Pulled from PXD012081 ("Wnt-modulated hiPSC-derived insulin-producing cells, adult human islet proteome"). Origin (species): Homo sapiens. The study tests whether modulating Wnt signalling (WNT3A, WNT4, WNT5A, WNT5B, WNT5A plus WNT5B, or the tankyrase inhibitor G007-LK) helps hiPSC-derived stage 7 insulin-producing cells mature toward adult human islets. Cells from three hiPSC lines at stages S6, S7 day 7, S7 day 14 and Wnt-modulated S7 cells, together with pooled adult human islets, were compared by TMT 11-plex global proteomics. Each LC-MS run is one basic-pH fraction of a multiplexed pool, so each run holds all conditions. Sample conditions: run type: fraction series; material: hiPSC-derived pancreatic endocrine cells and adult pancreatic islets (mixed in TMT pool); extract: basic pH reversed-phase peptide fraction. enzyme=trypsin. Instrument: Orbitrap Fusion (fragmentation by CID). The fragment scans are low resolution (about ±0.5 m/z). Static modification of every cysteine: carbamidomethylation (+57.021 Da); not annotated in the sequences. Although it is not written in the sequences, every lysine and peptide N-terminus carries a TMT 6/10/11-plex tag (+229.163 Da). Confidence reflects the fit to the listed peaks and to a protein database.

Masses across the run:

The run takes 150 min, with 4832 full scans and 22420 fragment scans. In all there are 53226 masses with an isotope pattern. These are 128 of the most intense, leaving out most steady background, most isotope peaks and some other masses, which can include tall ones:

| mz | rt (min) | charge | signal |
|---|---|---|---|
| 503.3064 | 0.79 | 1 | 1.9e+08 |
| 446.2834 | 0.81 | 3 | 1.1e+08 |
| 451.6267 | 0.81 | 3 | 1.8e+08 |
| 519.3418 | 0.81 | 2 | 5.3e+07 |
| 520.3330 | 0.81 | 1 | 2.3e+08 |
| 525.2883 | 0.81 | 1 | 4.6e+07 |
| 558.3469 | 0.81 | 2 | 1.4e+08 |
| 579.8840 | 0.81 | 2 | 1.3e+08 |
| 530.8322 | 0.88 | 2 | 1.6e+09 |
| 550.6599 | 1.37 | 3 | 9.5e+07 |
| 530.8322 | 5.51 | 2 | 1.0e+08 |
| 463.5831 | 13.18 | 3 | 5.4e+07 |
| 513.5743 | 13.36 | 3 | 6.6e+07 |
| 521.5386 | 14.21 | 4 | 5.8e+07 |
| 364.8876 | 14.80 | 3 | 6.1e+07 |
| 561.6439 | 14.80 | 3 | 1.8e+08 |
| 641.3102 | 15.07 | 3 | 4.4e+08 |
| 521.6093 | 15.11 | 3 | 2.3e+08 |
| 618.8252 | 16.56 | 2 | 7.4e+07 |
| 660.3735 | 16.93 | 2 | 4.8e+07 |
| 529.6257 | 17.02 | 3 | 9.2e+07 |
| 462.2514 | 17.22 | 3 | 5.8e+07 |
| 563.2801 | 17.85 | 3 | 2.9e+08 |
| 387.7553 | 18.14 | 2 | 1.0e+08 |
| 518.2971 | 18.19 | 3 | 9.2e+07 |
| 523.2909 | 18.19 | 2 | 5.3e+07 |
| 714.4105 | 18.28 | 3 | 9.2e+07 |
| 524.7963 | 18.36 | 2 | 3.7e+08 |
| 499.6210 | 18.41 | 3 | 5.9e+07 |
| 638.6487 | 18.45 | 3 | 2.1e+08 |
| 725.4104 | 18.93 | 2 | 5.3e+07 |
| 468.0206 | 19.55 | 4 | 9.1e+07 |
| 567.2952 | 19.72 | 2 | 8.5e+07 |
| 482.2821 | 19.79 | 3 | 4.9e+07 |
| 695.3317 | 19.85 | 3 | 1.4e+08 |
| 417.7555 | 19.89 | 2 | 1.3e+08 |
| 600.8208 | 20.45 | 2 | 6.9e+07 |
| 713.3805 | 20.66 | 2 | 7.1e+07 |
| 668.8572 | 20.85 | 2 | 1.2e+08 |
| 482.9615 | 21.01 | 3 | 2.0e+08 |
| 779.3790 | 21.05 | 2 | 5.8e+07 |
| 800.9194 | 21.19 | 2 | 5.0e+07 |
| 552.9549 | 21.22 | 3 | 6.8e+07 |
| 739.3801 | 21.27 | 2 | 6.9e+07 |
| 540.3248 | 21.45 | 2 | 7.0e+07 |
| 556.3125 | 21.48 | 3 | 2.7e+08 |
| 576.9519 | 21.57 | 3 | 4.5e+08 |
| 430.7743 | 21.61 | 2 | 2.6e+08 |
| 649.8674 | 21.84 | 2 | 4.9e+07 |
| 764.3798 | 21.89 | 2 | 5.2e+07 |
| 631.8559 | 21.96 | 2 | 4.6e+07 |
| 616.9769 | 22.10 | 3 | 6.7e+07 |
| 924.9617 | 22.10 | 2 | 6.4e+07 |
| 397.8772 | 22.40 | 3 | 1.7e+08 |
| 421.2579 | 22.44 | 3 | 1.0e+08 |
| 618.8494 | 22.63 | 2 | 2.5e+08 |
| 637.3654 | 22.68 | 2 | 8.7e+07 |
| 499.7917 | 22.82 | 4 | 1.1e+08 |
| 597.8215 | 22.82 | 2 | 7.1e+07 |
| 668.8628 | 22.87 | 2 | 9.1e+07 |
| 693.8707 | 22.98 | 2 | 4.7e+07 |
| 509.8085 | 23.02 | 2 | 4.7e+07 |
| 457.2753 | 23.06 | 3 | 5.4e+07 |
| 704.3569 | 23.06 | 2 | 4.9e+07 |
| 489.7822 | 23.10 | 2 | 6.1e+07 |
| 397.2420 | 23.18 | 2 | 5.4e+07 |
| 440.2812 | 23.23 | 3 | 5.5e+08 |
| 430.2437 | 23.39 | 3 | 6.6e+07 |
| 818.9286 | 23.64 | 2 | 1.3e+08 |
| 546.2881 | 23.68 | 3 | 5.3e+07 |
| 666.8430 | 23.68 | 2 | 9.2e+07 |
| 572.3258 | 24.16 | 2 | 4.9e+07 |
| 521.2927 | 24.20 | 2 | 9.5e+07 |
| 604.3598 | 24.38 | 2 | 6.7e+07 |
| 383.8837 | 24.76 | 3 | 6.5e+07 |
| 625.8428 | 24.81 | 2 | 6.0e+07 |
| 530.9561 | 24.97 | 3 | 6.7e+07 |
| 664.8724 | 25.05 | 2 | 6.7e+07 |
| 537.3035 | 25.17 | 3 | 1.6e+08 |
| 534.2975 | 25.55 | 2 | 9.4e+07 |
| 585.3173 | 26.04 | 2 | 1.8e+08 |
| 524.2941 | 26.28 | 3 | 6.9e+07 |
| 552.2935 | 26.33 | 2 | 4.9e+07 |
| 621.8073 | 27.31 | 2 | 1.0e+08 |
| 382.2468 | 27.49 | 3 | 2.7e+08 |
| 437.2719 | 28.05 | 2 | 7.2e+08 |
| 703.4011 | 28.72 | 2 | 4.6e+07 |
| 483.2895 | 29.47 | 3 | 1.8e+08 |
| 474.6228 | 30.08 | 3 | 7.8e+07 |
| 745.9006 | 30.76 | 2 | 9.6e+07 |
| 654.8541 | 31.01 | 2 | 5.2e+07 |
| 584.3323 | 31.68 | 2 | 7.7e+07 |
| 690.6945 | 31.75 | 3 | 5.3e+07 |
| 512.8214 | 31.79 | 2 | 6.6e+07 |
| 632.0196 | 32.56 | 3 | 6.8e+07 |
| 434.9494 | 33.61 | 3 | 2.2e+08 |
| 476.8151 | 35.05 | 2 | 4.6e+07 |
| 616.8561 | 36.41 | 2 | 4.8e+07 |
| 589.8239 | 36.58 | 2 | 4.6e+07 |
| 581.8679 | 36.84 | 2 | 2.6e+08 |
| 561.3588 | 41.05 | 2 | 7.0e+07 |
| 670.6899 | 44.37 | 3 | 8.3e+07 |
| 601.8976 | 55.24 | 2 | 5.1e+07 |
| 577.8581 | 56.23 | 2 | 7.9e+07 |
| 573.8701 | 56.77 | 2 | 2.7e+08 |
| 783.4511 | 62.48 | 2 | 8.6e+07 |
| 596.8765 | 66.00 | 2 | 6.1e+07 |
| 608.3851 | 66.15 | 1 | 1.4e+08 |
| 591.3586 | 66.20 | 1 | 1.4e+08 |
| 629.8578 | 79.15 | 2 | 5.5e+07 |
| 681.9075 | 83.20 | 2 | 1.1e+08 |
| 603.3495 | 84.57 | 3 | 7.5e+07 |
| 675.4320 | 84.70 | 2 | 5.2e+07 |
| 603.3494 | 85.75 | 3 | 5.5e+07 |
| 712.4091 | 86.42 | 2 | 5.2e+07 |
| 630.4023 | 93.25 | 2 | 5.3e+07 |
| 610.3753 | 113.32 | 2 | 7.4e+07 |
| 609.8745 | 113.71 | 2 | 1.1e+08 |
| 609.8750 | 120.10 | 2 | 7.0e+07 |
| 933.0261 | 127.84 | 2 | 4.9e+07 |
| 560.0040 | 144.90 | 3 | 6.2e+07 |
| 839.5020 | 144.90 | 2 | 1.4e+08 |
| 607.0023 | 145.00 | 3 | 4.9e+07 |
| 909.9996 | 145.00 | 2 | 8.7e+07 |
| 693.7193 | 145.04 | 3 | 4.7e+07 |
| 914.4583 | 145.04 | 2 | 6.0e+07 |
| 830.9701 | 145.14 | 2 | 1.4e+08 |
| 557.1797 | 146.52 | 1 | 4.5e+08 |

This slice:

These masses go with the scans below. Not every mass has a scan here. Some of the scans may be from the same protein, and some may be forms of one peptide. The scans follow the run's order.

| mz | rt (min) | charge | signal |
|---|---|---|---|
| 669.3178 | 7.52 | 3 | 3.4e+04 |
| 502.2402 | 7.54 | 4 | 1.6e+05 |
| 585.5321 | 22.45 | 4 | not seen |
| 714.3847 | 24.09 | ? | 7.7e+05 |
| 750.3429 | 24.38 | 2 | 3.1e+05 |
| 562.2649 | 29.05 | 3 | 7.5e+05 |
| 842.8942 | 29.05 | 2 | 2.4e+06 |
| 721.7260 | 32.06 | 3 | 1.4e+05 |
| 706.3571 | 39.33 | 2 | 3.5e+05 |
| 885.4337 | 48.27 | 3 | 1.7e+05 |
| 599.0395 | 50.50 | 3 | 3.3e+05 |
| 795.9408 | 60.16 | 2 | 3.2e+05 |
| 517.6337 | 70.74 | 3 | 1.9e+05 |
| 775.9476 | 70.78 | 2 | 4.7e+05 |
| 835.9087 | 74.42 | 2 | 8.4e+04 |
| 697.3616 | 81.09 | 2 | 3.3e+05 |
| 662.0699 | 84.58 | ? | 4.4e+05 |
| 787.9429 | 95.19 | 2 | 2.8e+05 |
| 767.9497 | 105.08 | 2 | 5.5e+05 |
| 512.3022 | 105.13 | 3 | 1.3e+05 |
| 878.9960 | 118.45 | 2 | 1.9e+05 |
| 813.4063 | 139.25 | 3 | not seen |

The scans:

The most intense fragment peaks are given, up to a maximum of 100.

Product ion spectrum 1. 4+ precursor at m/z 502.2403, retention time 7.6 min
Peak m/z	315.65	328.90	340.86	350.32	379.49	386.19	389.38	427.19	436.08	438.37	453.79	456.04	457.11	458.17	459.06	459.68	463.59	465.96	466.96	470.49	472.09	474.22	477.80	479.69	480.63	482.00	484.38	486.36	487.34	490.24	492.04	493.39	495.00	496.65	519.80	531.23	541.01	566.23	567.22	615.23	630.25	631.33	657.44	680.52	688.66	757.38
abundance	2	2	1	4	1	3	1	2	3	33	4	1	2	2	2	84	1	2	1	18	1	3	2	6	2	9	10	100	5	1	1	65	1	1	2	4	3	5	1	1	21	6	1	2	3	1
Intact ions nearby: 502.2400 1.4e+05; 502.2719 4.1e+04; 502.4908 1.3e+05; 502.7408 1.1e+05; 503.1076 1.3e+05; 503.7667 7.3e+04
Candidate sequences:
  M[Oxidation]REDRDVNDPM[Oxidation]PNR (near certain)
From: N-acetylgalactosaminyltransferase 7 (GALNT7, Q86SF2)
Annotation:
ion	m/z
b9 3+	459.68
y5	630.25
y8 2+	479.69
y3	386.19
y5 2+	315.65

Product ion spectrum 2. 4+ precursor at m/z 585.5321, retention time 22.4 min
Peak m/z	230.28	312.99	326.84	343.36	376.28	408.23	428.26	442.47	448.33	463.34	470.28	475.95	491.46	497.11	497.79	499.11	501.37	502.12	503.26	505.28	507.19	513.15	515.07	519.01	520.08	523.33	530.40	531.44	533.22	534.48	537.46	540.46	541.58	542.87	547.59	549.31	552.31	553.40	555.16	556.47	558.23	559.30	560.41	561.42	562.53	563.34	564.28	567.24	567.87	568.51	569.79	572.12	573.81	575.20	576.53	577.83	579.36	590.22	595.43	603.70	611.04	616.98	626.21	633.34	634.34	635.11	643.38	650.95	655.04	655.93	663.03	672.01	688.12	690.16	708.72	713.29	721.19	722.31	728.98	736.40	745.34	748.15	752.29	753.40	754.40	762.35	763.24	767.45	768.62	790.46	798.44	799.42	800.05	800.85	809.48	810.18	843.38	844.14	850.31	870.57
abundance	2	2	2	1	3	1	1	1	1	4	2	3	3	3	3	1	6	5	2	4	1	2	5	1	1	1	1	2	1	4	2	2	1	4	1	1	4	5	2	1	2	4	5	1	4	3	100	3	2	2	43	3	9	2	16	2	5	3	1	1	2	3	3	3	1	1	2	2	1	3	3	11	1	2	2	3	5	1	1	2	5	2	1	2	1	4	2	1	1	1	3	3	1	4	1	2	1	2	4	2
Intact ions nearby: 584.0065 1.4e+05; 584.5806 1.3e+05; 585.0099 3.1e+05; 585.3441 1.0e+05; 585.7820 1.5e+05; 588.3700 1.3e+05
Candidate sequences:
  LCSMEM[Oxidation]GQEHQYHSK (near certain)
From: Calcium-dependent secretion activator 1 (CADPS, Q9ULU8)
Annotation:
ion	m/z
y9 2+	672.01
b4	721.19
y7 2+	579.36
y2	463.34
b5	850.31
y1	376.28
b3	590.22
b4 M+1	722.31

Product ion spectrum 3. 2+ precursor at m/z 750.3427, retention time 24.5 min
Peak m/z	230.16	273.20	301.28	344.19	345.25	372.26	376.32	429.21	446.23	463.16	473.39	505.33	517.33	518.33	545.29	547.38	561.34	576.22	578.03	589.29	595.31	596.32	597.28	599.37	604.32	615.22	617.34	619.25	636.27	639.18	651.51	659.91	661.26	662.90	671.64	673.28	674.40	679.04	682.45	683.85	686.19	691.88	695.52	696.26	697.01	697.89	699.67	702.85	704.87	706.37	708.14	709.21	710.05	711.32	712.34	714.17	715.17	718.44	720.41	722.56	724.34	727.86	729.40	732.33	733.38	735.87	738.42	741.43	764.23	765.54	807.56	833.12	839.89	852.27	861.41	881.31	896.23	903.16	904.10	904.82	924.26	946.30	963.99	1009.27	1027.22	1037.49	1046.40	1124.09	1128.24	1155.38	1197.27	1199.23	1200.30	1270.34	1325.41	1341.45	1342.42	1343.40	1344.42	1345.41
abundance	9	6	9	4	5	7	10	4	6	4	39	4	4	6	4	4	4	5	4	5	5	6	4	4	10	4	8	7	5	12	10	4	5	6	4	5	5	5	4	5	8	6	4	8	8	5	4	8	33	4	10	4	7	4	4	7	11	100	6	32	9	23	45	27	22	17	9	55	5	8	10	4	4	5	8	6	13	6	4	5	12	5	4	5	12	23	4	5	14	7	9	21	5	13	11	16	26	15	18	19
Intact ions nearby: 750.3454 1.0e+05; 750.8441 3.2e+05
Candidate sequences:
  AATMCCLCQR (near certain)
From: Zinc finger homeobox protein 3 (ZFHX3, Q15911)
Annotation:
ion	m/z
p-H2O 2+	741.43
b3	473.39
b7	1037.49
y9	1199.23
y8	1128.24
y6	896.23
y7	1027.22
b6	924.26
b9	1325.41
b4	604.32
b1	301.28
b8	1197.27
b2	372.26
a1	273.20
b5	764.23
y9 M+1	1200.30
y3	463.16
a2	344.19

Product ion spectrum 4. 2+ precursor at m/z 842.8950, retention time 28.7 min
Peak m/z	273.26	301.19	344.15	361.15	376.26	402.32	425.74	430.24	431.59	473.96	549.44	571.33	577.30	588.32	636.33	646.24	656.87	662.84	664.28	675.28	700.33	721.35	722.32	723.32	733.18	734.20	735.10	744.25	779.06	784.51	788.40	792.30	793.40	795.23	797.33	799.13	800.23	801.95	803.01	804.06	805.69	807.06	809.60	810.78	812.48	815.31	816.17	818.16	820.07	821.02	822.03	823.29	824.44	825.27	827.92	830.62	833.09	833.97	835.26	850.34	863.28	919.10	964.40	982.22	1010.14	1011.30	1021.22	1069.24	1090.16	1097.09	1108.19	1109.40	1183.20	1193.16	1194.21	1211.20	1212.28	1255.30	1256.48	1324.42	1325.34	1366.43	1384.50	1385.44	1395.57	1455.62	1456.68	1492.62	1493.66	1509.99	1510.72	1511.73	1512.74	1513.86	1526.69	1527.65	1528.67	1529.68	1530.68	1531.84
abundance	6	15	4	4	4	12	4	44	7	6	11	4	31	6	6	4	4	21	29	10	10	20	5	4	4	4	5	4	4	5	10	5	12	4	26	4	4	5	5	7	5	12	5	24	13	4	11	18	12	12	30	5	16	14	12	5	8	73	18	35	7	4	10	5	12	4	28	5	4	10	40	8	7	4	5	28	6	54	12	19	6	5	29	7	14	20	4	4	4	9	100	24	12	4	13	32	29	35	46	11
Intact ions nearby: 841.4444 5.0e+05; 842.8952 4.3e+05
Candidate sequences:
  AEFSGECSNLADR (near certain)
From: Beta-crystallin B1 (CRYBB1, P53674)
Annotation:
ion	m/z
b12	1510.72
p-H2O 2+	833.97
y11	1255.30
b2	430.24
y10	1108.19
b6	850.34
b3	577.30
b4	664.28
y12	1384.50
b9	1211.20
y9	1021.22
b12 M+1	1511.73
b5	721.35
b10	1324.42
y7	835.26
b1	301.19
b11	1395.57
b7	1010.14
y11 M+1	1256.48
a2	402.32
a3	549.44
y8	964.40
y6	675.28
y12 M+1	1385.44
y5	588.32
a4	636.33
b10 M+1	1325.34
b9 M+1	1212.28
b5 M+1	722.32
y12-H2O	1366.43
y5-NH3	571.33
b12-NH3	1493.66
y3	361.15
b7 M+1	1011.30
y3-NH3	344.15
b12-H2O	1492.62
b4-H2O	646.24

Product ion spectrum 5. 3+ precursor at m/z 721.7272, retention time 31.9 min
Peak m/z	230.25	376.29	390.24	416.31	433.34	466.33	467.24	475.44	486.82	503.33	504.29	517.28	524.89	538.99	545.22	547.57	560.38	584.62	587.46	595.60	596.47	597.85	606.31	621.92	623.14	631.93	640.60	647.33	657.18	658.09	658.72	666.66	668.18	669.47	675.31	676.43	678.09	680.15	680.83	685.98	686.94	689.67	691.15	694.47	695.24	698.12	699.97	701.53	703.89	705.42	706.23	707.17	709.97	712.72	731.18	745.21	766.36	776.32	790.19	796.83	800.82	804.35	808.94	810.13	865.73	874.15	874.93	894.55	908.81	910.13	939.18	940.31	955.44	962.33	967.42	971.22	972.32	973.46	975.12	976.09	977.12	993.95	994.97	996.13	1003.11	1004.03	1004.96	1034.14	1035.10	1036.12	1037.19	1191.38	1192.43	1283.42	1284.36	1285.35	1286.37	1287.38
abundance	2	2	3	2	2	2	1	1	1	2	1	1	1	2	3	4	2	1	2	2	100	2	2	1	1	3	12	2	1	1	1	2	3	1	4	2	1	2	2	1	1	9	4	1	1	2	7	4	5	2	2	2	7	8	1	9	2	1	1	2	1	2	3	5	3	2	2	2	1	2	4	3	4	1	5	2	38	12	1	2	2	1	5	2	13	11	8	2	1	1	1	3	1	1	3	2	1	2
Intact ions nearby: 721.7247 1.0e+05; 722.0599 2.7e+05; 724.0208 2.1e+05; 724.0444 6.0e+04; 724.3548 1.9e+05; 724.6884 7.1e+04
Candidate sequences:
  WESSKDPAEQNGK (near certain)
From: Eukaryotic translation initiation factor 4 gamma 3 (EIF4G3, O43432)
Annotation:
ion	m/z
b6 2+	596.47
y7	972.32
y7 M+1	973.46
b9 2+	745.21
y11 2+	810.13
y4	675.31
y7-NH3	955.44
b2	545.22
b10 2+	808.94
y5	804.35
y2	433.34
y4 M+1	676.43

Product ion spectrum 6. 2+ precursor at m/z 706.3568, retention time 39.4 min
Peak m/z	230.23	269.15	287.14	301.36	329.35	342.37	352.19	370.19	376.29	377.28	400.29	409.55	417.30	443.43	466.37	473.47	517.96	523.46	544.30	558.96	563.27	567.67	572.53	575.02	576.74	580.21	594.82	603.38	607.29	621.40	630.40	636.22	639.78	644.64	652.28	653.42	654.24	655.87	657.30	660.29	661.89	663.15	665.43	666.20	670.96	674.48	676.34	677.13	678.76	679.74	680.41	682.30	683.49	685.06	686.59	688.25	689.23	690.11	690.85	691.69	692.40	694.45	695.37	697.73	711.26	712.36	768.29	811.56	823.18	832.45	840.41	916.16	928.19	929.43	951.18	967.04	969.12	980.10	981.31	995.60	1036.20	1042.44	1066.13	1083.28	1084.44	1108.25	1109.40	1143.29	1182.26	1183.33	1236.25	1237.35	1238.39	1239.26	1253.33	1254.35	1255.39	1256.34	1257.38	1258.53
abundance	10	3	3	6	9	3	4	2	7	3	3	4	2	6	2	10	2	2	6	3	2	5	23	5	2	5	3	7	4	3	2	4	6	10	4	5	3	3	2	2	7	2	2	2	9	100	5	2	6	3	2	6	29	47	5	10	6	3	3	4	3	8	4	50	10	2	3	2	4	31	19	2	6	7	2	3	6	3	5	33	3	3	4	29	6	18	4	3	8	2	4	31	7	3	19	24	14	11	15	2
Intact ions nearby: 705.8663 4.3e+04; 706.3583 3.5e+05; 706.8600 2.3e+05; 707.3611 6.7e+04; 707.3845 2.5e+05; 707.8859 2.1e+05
Candidate sequences:
  VNEEMYIER (near certain)
From: Calcium-dependent secretion activator 1 (CADPS, Q9ULU8)
Annotation:
ion	m/z
p-H2O 2+	697.73
b6	995.60
b5	832.45
b8	1237.35
b4-H2O	683.49
y8	1083.28
b3	572.53
y6	840.41
y5	711.26
b1	329.35
y5-NH3	694.45
b8 M+1	1238.39
a3	544.30
a1	301.36
y8 M+1	1084.44
b2	443.43
y5-NH3 M+1	695.37
y2-NH3	287.14
y3	417.30
y4-NH3	563.27
y5 M+1	712.36

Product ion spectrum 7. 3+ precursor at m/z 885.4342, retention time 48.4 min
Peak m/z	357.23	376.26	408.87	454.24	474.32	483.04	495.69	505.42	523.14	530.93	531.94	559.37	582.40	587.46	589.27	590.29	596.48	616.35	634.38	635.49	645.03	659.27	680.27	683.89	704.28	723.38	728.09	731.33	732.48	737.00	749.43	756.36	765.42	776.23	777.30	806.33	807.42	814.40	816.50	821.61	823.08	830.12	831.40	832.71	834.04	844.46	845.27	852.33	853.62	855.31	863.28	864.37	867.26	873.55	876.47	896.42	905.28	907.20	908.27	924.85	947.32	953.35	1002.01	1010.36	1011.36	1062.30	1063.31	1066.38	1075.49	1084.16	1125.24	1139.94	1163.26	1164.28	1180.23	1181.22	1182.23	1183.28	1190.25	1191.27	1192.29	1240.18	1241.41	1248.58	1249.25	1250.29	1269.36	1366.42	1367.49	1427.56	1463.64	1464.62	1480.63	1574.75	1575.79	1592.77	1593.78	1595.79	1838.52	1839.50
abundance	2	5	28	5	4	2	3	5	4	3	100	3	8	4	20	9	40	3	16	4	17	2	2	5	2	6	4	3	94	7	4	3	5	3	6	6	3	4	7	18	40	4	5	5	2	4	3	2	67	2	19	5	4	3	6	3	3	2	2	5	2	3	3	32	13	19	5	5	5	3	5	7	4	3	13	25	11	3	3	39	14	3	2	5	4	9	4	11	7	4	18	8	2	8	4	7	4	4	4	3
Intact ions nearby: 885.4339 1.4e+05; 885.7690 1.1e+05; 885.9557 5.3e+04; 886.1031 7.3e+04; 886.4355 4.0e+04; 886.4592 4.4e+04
Candidate sequences:
  KNDMDEPPSGDFGGDEEK (near certain)
From: Chromodomain-helicase-DNA-binding protein 4 (CHD4, Q14839)
Annotation:
ion	m/z
b5 2+	531.94
y12 2+	732.48
b6 2+	596.48
b11 2+	823.08
b6	1191.27
y7	1010.36
b3 2+	408.87
b5	1062.30
y6	863.28
y12	1463.64
b7 2+	645.03
y3	634.38
b6 M+1	1192.29
y7 M+1	1011.36
y11	1366.42
y12 M+1	1464.62
b3	816.50
b17 2+	1139.94
y5	806.33
b13 2+	924.85
b5 M+1	1063.31
y11 2+	683.89
y1	376.26
y6 M+1	864.37
b10 2+	765.42
y8	1125.24
b16 2+	1075.49
y10	1269.36
y3 M+1	635.49
y15	1838.52
b12 2+	896.42
b14 2+	953.35
y15 M+1	1839.50
y5 M+1	807.42
b4	947.32

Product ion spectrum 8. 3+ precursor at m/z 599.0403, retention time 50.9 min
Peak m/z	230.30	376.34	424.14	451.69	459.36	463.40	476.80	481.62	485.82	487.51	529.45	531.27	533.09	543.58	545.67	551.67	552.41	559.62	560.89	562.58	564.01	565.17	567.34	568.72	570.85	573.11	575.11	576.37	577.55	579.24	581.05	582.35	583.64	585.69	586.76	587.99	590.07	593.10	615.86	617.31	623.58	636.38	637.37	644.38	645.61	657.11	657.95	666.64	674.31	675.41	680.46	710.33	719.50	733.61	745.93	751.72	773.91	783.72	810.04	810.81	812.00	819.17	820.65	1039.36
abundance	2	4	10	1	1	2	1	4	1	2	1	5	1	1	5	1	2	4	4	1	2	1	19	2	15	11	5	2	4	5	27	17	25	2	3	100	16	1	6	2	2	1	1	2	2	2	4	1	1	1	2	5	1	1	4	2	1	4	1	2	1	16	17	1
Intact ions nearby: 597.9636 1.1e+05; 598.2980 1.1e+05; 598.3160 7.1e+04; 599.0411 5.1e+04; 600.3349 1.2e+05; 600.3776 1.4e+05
Candidate sequences:
  GGQTASFALKK (very likely)
From: GTP-binding protein 1 (GTPBP1, O00178)
Annotation:
ion	m/z
y6-H2O 2+	567.34
b4	573.11
y3 2+	424.14
b10 2+	710.33
y10-H2O 2+	745.93
y1	376.34
b5	644.38

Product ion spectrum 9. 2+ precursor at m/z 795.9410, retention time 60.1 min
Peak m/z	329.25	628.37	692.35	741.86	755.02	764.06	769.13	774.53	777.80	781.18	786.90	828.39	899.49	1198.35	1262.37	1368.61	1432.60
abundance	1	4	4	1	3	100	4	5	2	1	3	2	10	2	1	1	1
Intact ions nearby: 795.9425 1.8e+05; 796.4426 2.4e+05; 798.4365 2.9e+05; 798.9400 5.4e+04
Candidate sequences:
  VTM[Oxidation]DAPVSSVALR (very likely)
From: Regucalcin (RGN, Q15493)
Annotation:
ion	m/z
y9	899.49
b4	692.35
p-H2O 2+	786.90
b1	329.25

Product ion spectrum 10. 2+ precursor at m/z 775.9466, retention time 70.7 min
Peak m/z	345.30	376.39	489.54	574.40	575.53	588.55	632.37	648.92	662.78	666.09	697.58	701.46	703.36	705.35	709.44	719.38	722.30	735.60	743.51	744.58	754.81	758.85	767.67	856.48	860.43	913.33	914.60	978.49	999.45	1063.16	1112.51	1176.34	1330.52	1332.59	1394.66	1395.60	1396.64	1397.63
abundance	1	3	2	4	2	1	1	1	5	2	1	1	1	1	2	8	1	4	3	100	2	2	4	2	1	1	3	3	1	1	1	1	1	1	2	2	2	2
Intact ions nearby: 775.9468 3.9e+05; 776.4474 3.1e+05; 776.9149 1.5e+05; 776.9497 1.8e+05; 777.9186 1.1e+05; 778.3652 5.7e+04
Candidate sequences:
  DGTEAM[Oxidation]LVLK (very likely)
From: GPI-anchor transamidase component PIGU (PIGU, Q9H490)
Annotation:
ion	m/z
y1	376.39
y2	489.54

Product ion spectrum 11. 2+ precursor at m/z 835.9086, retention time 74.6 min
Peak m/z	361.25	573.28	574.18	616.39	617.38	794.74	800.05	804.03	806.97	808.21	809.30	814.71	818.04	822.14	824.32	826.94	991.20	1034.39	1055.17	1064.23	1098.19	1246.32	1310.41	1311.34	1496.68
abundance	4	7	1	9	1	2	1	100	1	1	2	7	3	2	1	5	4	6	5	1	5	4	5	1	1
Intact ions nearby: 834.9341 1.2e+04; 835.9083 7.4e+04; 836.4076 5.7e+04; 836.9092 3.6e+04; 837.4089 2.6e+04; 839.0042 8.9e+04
Candidate sequences:
  MPN[Deamidated]GM[Oxidation]YDGSALIR (likely)
From: Chromodomain-helicase-DNA-binding protein 4 (CHD4, Q14839), if the peptide is right
Annotation:
ion	m/z
y6	616.39
b3	573.28
y12	1310.41
p-H2O 2+	826.94
b1	361.25
y12 M+1	1311.34
b3 M+1	574.18
y6 M+1	617.38
b12	1496.68

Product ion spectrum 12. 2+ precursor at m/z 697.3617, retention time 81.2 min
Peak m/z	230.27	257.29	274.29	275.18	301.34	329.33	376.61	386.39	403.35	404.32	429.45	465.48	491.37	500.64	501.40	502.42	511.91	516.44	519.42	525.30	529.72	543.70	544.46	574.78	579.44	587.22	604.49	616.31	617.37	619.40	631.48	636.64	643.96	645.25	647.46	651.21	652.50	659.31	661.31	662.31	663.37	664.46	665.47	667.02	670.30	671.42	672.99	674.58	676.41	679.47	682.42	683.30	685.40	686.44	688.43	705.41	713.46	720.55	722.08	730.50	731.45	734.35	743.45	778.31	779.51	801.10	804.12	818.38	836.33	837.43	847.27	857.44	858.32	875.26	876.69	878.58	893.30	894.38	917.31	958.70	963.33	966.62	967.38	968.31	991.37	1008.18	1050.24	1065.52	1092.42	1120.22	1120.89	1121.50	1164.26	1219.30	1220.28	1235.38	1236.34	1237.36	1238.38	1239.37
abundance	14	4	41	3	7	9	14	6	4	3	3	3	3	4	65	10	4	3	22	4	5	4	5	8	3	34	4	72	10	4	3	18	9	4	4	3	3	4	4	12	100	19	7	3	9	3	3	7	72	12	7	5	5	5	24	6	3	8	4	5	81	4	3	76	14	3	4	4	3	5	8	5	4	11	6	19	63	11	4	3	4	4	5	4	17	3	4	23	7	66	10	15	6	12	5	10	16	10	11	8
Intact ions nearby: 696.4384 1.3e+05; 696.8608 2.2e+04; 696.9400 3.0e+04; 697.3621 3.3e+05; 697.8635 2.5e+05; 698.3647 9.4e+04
Candidate sequences:
  VGDN[Deamidated]DFLEVR (near certain)
From: GTP-binding protein 1 (GTPBP1, O00178)
Annotation:
ion	m/z
y5	663.37
b5	731.45
y6	778.31
b4	616.31
b3	501.40
y7	893.30
y2	274.29
p-H2O 2+	688.43
y9	1065.52
y5 M+1	664.46
b6	878.58
b7 or y8-NH3	991.37
y7 M+1	894.38
b3 M+1	502.42
b4 M+1	617.37
b1	329.33
a1	301.34
y3	403.35
y4	516.44
b5-H2O	713.46

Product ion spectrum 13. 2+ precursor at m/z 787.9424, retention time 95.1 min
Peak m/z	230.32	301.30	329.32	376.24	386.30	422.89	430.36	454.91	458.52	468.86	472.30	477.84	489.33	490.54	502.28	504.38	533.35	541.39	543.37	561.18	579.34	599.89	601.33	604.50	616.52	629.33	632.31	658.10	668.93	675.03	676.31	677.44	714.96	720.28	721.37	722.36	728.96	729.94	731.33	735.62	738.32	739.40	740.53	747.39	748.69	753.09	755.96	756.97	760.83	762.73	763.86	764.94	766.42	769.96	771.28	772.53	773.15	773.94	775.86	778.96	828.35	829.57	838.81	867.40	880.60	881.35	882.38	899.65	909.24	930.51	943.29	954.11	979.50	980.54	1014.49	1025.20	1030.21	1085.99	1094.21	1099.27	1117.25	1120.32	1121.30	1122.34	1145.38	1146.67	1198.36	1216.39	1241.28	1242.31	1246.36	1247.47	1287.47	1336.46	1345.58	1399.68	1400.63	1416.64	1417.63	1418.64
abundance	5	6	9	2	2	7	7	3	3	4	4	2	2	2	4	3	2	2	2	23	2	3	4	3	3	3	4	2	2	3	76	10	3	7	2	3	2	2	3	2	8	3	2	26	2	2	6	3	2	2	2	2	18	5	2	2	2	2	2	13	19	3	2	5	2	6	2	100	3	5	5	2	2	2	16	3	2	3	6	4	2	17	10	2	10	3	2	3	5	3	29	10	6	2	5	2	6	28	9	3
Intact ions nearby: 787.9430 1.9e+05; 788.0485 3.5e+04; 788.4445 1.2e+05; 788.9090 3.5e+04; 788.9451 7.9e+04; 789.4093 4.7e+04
Relative to scan 9, this peptide measures about 16.00 Da lighter. The peaks in common include scan 9's b1 and y9. Moved by the same mass: that scan's b4 to 676.31.
Candidate sequences:
  VTMDAPVSSVALR (near certain)
From: Regucalcin (RGN, Q15493)
Annotation:
ion	m/z
y9	899.65
b4	676.31
y12	1246.36
b5	747.39
b3	561.18
y8	828.35
y10	1014.49
p-H2O 2+	778.96
b4 M+1	677.44
y12 M+1	1247.47
y11	1145.38
b1	329.32
b2	430.36
b11	1287.47
a1	301.30
b12	1400.63
y6	632.31
y7	731.33
a3	533.35
b3-H2O	543.37

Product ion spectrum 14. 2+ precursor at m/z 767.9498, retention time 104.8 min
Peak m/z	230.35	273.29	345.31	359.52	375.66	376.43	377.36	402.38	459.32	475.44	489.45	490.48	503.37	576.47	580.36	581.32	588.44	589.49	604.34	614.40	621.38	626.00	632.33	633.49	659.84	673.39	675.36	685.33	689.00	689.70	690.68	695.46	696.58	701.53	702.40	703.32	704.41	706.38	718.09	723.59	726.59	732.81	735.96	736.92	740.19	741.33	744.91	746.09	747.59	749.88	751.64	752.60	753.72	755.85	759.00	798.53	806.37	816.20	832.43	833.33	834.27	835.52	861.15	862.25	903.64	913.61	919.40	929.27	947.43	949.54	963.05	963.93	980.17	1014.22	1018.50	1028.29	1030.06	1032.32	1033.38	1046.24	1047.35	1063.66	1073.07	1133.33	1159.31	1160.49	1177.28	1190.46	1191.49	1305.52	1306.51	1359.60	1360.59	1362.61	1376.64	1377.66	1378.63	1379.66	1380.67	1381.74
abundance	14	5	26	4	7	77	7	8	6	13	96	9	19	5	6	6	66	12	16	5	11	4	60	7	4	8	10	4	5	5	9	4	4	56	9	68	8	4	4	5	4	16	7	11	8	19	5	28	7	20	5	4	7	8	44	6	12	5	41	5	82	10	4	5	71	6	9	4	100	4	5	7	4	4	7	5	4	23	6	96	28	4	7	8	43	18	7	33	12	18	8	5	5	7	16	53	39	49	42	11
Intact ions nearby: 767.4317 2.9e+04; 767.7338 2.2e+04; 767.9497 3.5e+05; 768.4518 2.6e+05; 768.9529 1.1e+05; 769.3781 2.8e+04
Candidate sequences:
  DGTEAMLVLK (near certain)
From: GPI-anchor transamidase component PIGU (PIGU, Q9H490)
Annotation:
ion	m/z
b7	947.43
y2	489.45
b6	834.27
y1	376.43
y6	903.64
b5	703.32
y3	588.44
b4	632.33
y4	701.53
p-H2O 2+	759.00
y5	832.43
y9	1190.46
b1	345.31
b3	503.37
a4	604.34
a3	475.44
a6	806.37
y9 M+1	1191.49
y3 M+1	589.49
a5	675.36
y2 M+1	490.48
y4 M+1	702.40
b5 M+1	704.41
b2	402.38
a8	1018.50
y1 M+1	377.36
b4 M+1	633.49
b4-H2O	614.40
y5 M+1	833.33
b5-H2O	685.33

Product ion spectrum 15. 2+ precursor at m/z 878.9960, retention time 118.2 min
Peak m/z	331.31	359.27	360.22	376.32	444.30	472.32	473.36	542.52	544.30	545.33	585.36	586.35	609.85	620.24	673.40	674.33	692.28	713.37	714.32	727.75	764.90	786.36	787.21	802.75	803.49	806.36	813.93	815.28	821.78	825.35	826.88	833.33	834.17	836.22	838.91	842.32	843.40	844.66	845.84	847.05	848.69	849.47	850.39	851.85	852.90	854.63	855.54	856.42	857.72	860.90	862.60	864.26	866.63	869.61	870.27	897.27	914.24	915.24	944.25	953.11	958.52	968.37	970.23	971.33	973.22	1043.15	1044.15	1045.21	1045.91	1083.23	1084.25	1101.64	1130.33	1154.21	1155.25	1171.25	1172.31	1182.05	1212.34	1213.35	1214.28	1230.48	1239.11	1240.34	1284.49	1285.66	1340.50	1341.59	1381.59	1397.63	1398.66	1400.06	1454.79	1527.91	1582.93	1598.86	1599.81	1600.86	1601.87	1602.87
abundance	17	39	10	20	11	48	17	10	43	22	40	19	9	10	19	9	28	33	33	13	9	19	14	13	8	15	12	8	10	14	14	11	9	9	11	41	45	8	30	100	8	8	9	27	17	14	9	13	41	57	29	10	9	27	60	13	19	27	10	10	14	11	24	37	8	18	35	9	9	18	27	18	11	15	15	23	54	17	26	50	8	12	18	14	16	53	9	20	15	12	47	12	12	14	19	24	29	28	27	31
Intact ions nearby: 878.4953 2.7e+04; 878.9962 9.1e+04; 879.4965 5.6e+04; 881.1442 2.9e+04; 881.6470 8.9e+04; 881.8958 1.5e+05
Candidate sequences:
  ENAELERRILER (very likely)
Annotation:
ion	m/z
p-H2O 2+	870.27
y9	1213.35
y11	1398.66
b3	544.30
y6	842.32
b1	359.27
y7	971.33
b6	915.24
b5	786.36
y10	1284.49
y11-NH3	1381.59
y6-NH3	825.35
b6-H2O	897.27
b1 M+1	360.22
b9	1340.50
y9 M+1	1214.28

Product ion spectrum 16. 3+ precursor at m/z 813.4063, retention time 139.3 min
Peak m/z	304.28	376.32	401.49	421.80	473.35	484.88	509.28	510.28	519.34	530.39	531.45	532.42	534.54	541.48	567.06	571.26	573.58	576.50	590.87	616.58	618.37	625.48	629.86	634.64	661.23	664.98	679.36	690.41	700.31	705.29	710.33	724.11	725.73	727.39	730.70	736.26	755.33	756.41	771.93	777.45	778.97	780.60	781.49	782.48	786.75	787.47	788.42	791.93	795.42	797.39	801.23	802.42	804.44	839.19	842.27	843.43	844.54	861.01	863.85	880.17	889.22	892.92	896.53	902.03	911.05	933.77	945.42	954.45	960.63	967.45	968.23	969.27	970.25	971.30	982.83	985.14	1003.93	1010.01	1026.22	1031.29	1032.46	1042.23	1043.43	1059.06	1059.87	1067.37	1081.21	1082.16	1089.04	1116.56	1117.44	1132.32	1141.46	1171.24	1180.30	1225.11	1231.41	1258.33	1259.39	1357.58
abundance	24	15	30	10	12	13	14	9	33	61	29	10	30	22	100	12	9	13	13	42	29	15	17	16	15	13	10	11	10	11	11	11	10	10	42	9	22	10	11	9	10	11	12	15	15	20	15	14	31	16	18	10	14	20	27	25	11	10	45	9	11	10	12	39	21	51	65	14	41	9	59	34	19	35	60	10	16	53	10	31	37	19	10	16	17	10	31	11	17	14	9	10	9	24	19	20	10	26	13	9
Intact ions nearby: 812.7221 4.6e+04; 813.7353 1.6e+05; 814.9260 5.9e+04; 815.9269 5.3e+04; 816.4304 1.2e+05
Candidate sequences:
  ESYTEEIVSEAESHVSGISR (very likely)
From: Deoxynucleotidyltransferase terminal-interacting protein 2 (DNTTIP2, Q5QJE6)
Annotation:
ion	m/z
b6	968.23
b15 2+	960.63
b14-H2O 2+	902.03
b17 2+	1032.46
y9	971.30
b6 M+1	969.27
y5	519.34
b7	1081.21
y6	618.37
y8	842.27
y12	1258.33
y7	755.33
b14 2+	911.05
b5	839.19
y10	1042.23
b8	1180.30
b18 2+	1089.04
y12 2+	629.86
b16 2+	1003.93
y12 M+1	1259.39
b4	710.33
b7 M+1	1082.16
b19 2+	1132.32
y7 M+1	756.41
y13 2+	679.36
y10 M+1	1043.43
y13	1357.58

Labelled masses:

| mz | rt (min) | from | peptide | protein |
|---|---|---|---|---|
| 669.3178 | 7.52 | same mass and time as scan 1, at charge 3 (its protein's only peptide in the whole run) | M[Oxidation]REDRDVNDPM[Oxidation]PNR | GALNT7 (rests on one peptide) |
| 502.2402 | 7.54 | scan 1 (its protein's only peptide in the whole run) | M[Oxidation]REDRDVNDPM[Oxidation]PNR | GALNT7 (rests on one peptide) |
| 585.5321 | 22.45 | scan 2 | LCSMEM[Oxidation]GQEHQYHSK | CADPS |
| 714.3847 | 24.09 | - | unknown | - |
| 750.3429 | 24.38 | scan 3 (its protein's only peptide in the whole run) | AATMCCLCQR | ZFHX3 (rests on one peptide) |
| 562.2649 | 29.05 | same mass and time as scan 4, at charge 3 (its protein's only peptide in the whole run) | AEFSGECSNLADR | CRYBB1 (rests on one peptide) |
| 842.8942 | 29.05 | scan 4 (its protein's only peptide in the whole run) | AEFSGECSNLADR | CRYBB1 (rests on one peptide) |
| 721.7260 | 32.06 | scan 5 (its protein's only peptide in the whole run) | WESSKDPAEQNGK | EIF4G3 (rests on one peptide) |
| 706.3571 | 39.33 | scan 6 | VNEEMYIER | CADPS |
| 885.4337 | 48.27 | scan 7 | KNDMDEPPSGDFGGDEEK | CHD4 |
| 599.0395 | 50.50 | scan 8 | GGQTASFALKK | GTPBP1 |
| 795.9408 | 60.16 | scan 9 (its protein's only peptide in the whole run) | VTM[Oxidation]DAPVSSVALR | RGN (rests on one peptide) |
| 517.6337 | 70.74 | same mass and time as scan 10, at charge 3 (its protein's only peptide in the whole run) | DGTEAM[Oxidation]LVLK | PIGU (rests on one peptide) |
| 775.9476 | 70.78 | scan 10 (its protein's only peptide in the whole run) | DGTEAM[Oxidation]LVLK | PIGU (rests on one peptide) |
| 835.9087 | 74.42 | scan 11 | MPN[Deamidated]GM[Oxidation]YDGSALIR (uncertain) | CHD4, if the peptide is right |
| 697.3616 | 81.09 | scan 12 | VGDN[Deamidated]DFLEVR | GTPBP1 |
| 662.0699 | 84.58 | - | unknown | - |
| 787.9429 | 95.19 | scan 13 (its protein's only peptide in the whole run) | VTMDAPVSSVALR | RGN (rests on one peptide) |
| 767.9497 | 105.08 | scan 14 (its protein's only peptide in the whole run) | DGTEAMLVLK | PIGU (rests on one peptide) |
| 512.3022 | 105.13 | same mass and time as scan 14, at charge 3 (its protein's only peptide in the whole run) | DGTEAMLVLK | PIGU (rests on one peptide) |
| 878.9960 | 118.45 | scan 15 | ENAELERRILER | - |
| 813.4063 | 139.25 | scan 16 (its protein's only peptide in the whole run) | ESYTEEIVSEAESHVSGISR | DNTTIP2 (rests on one peptide) |

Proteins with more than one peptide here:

- Scans 2 and 6: 2 peptides of Calcium-dependent secretion activator 1 (CADPS, Q9ULU8). These scans cover residues 1151-1165 and 1248-1256 of its 1353 residues.
- Scans 8 and 12: 2 peptides of GTP-binding protein 1 (GTPBP1, O00178). These scans cover residues 153-162 and 457-467 of its 669 residues.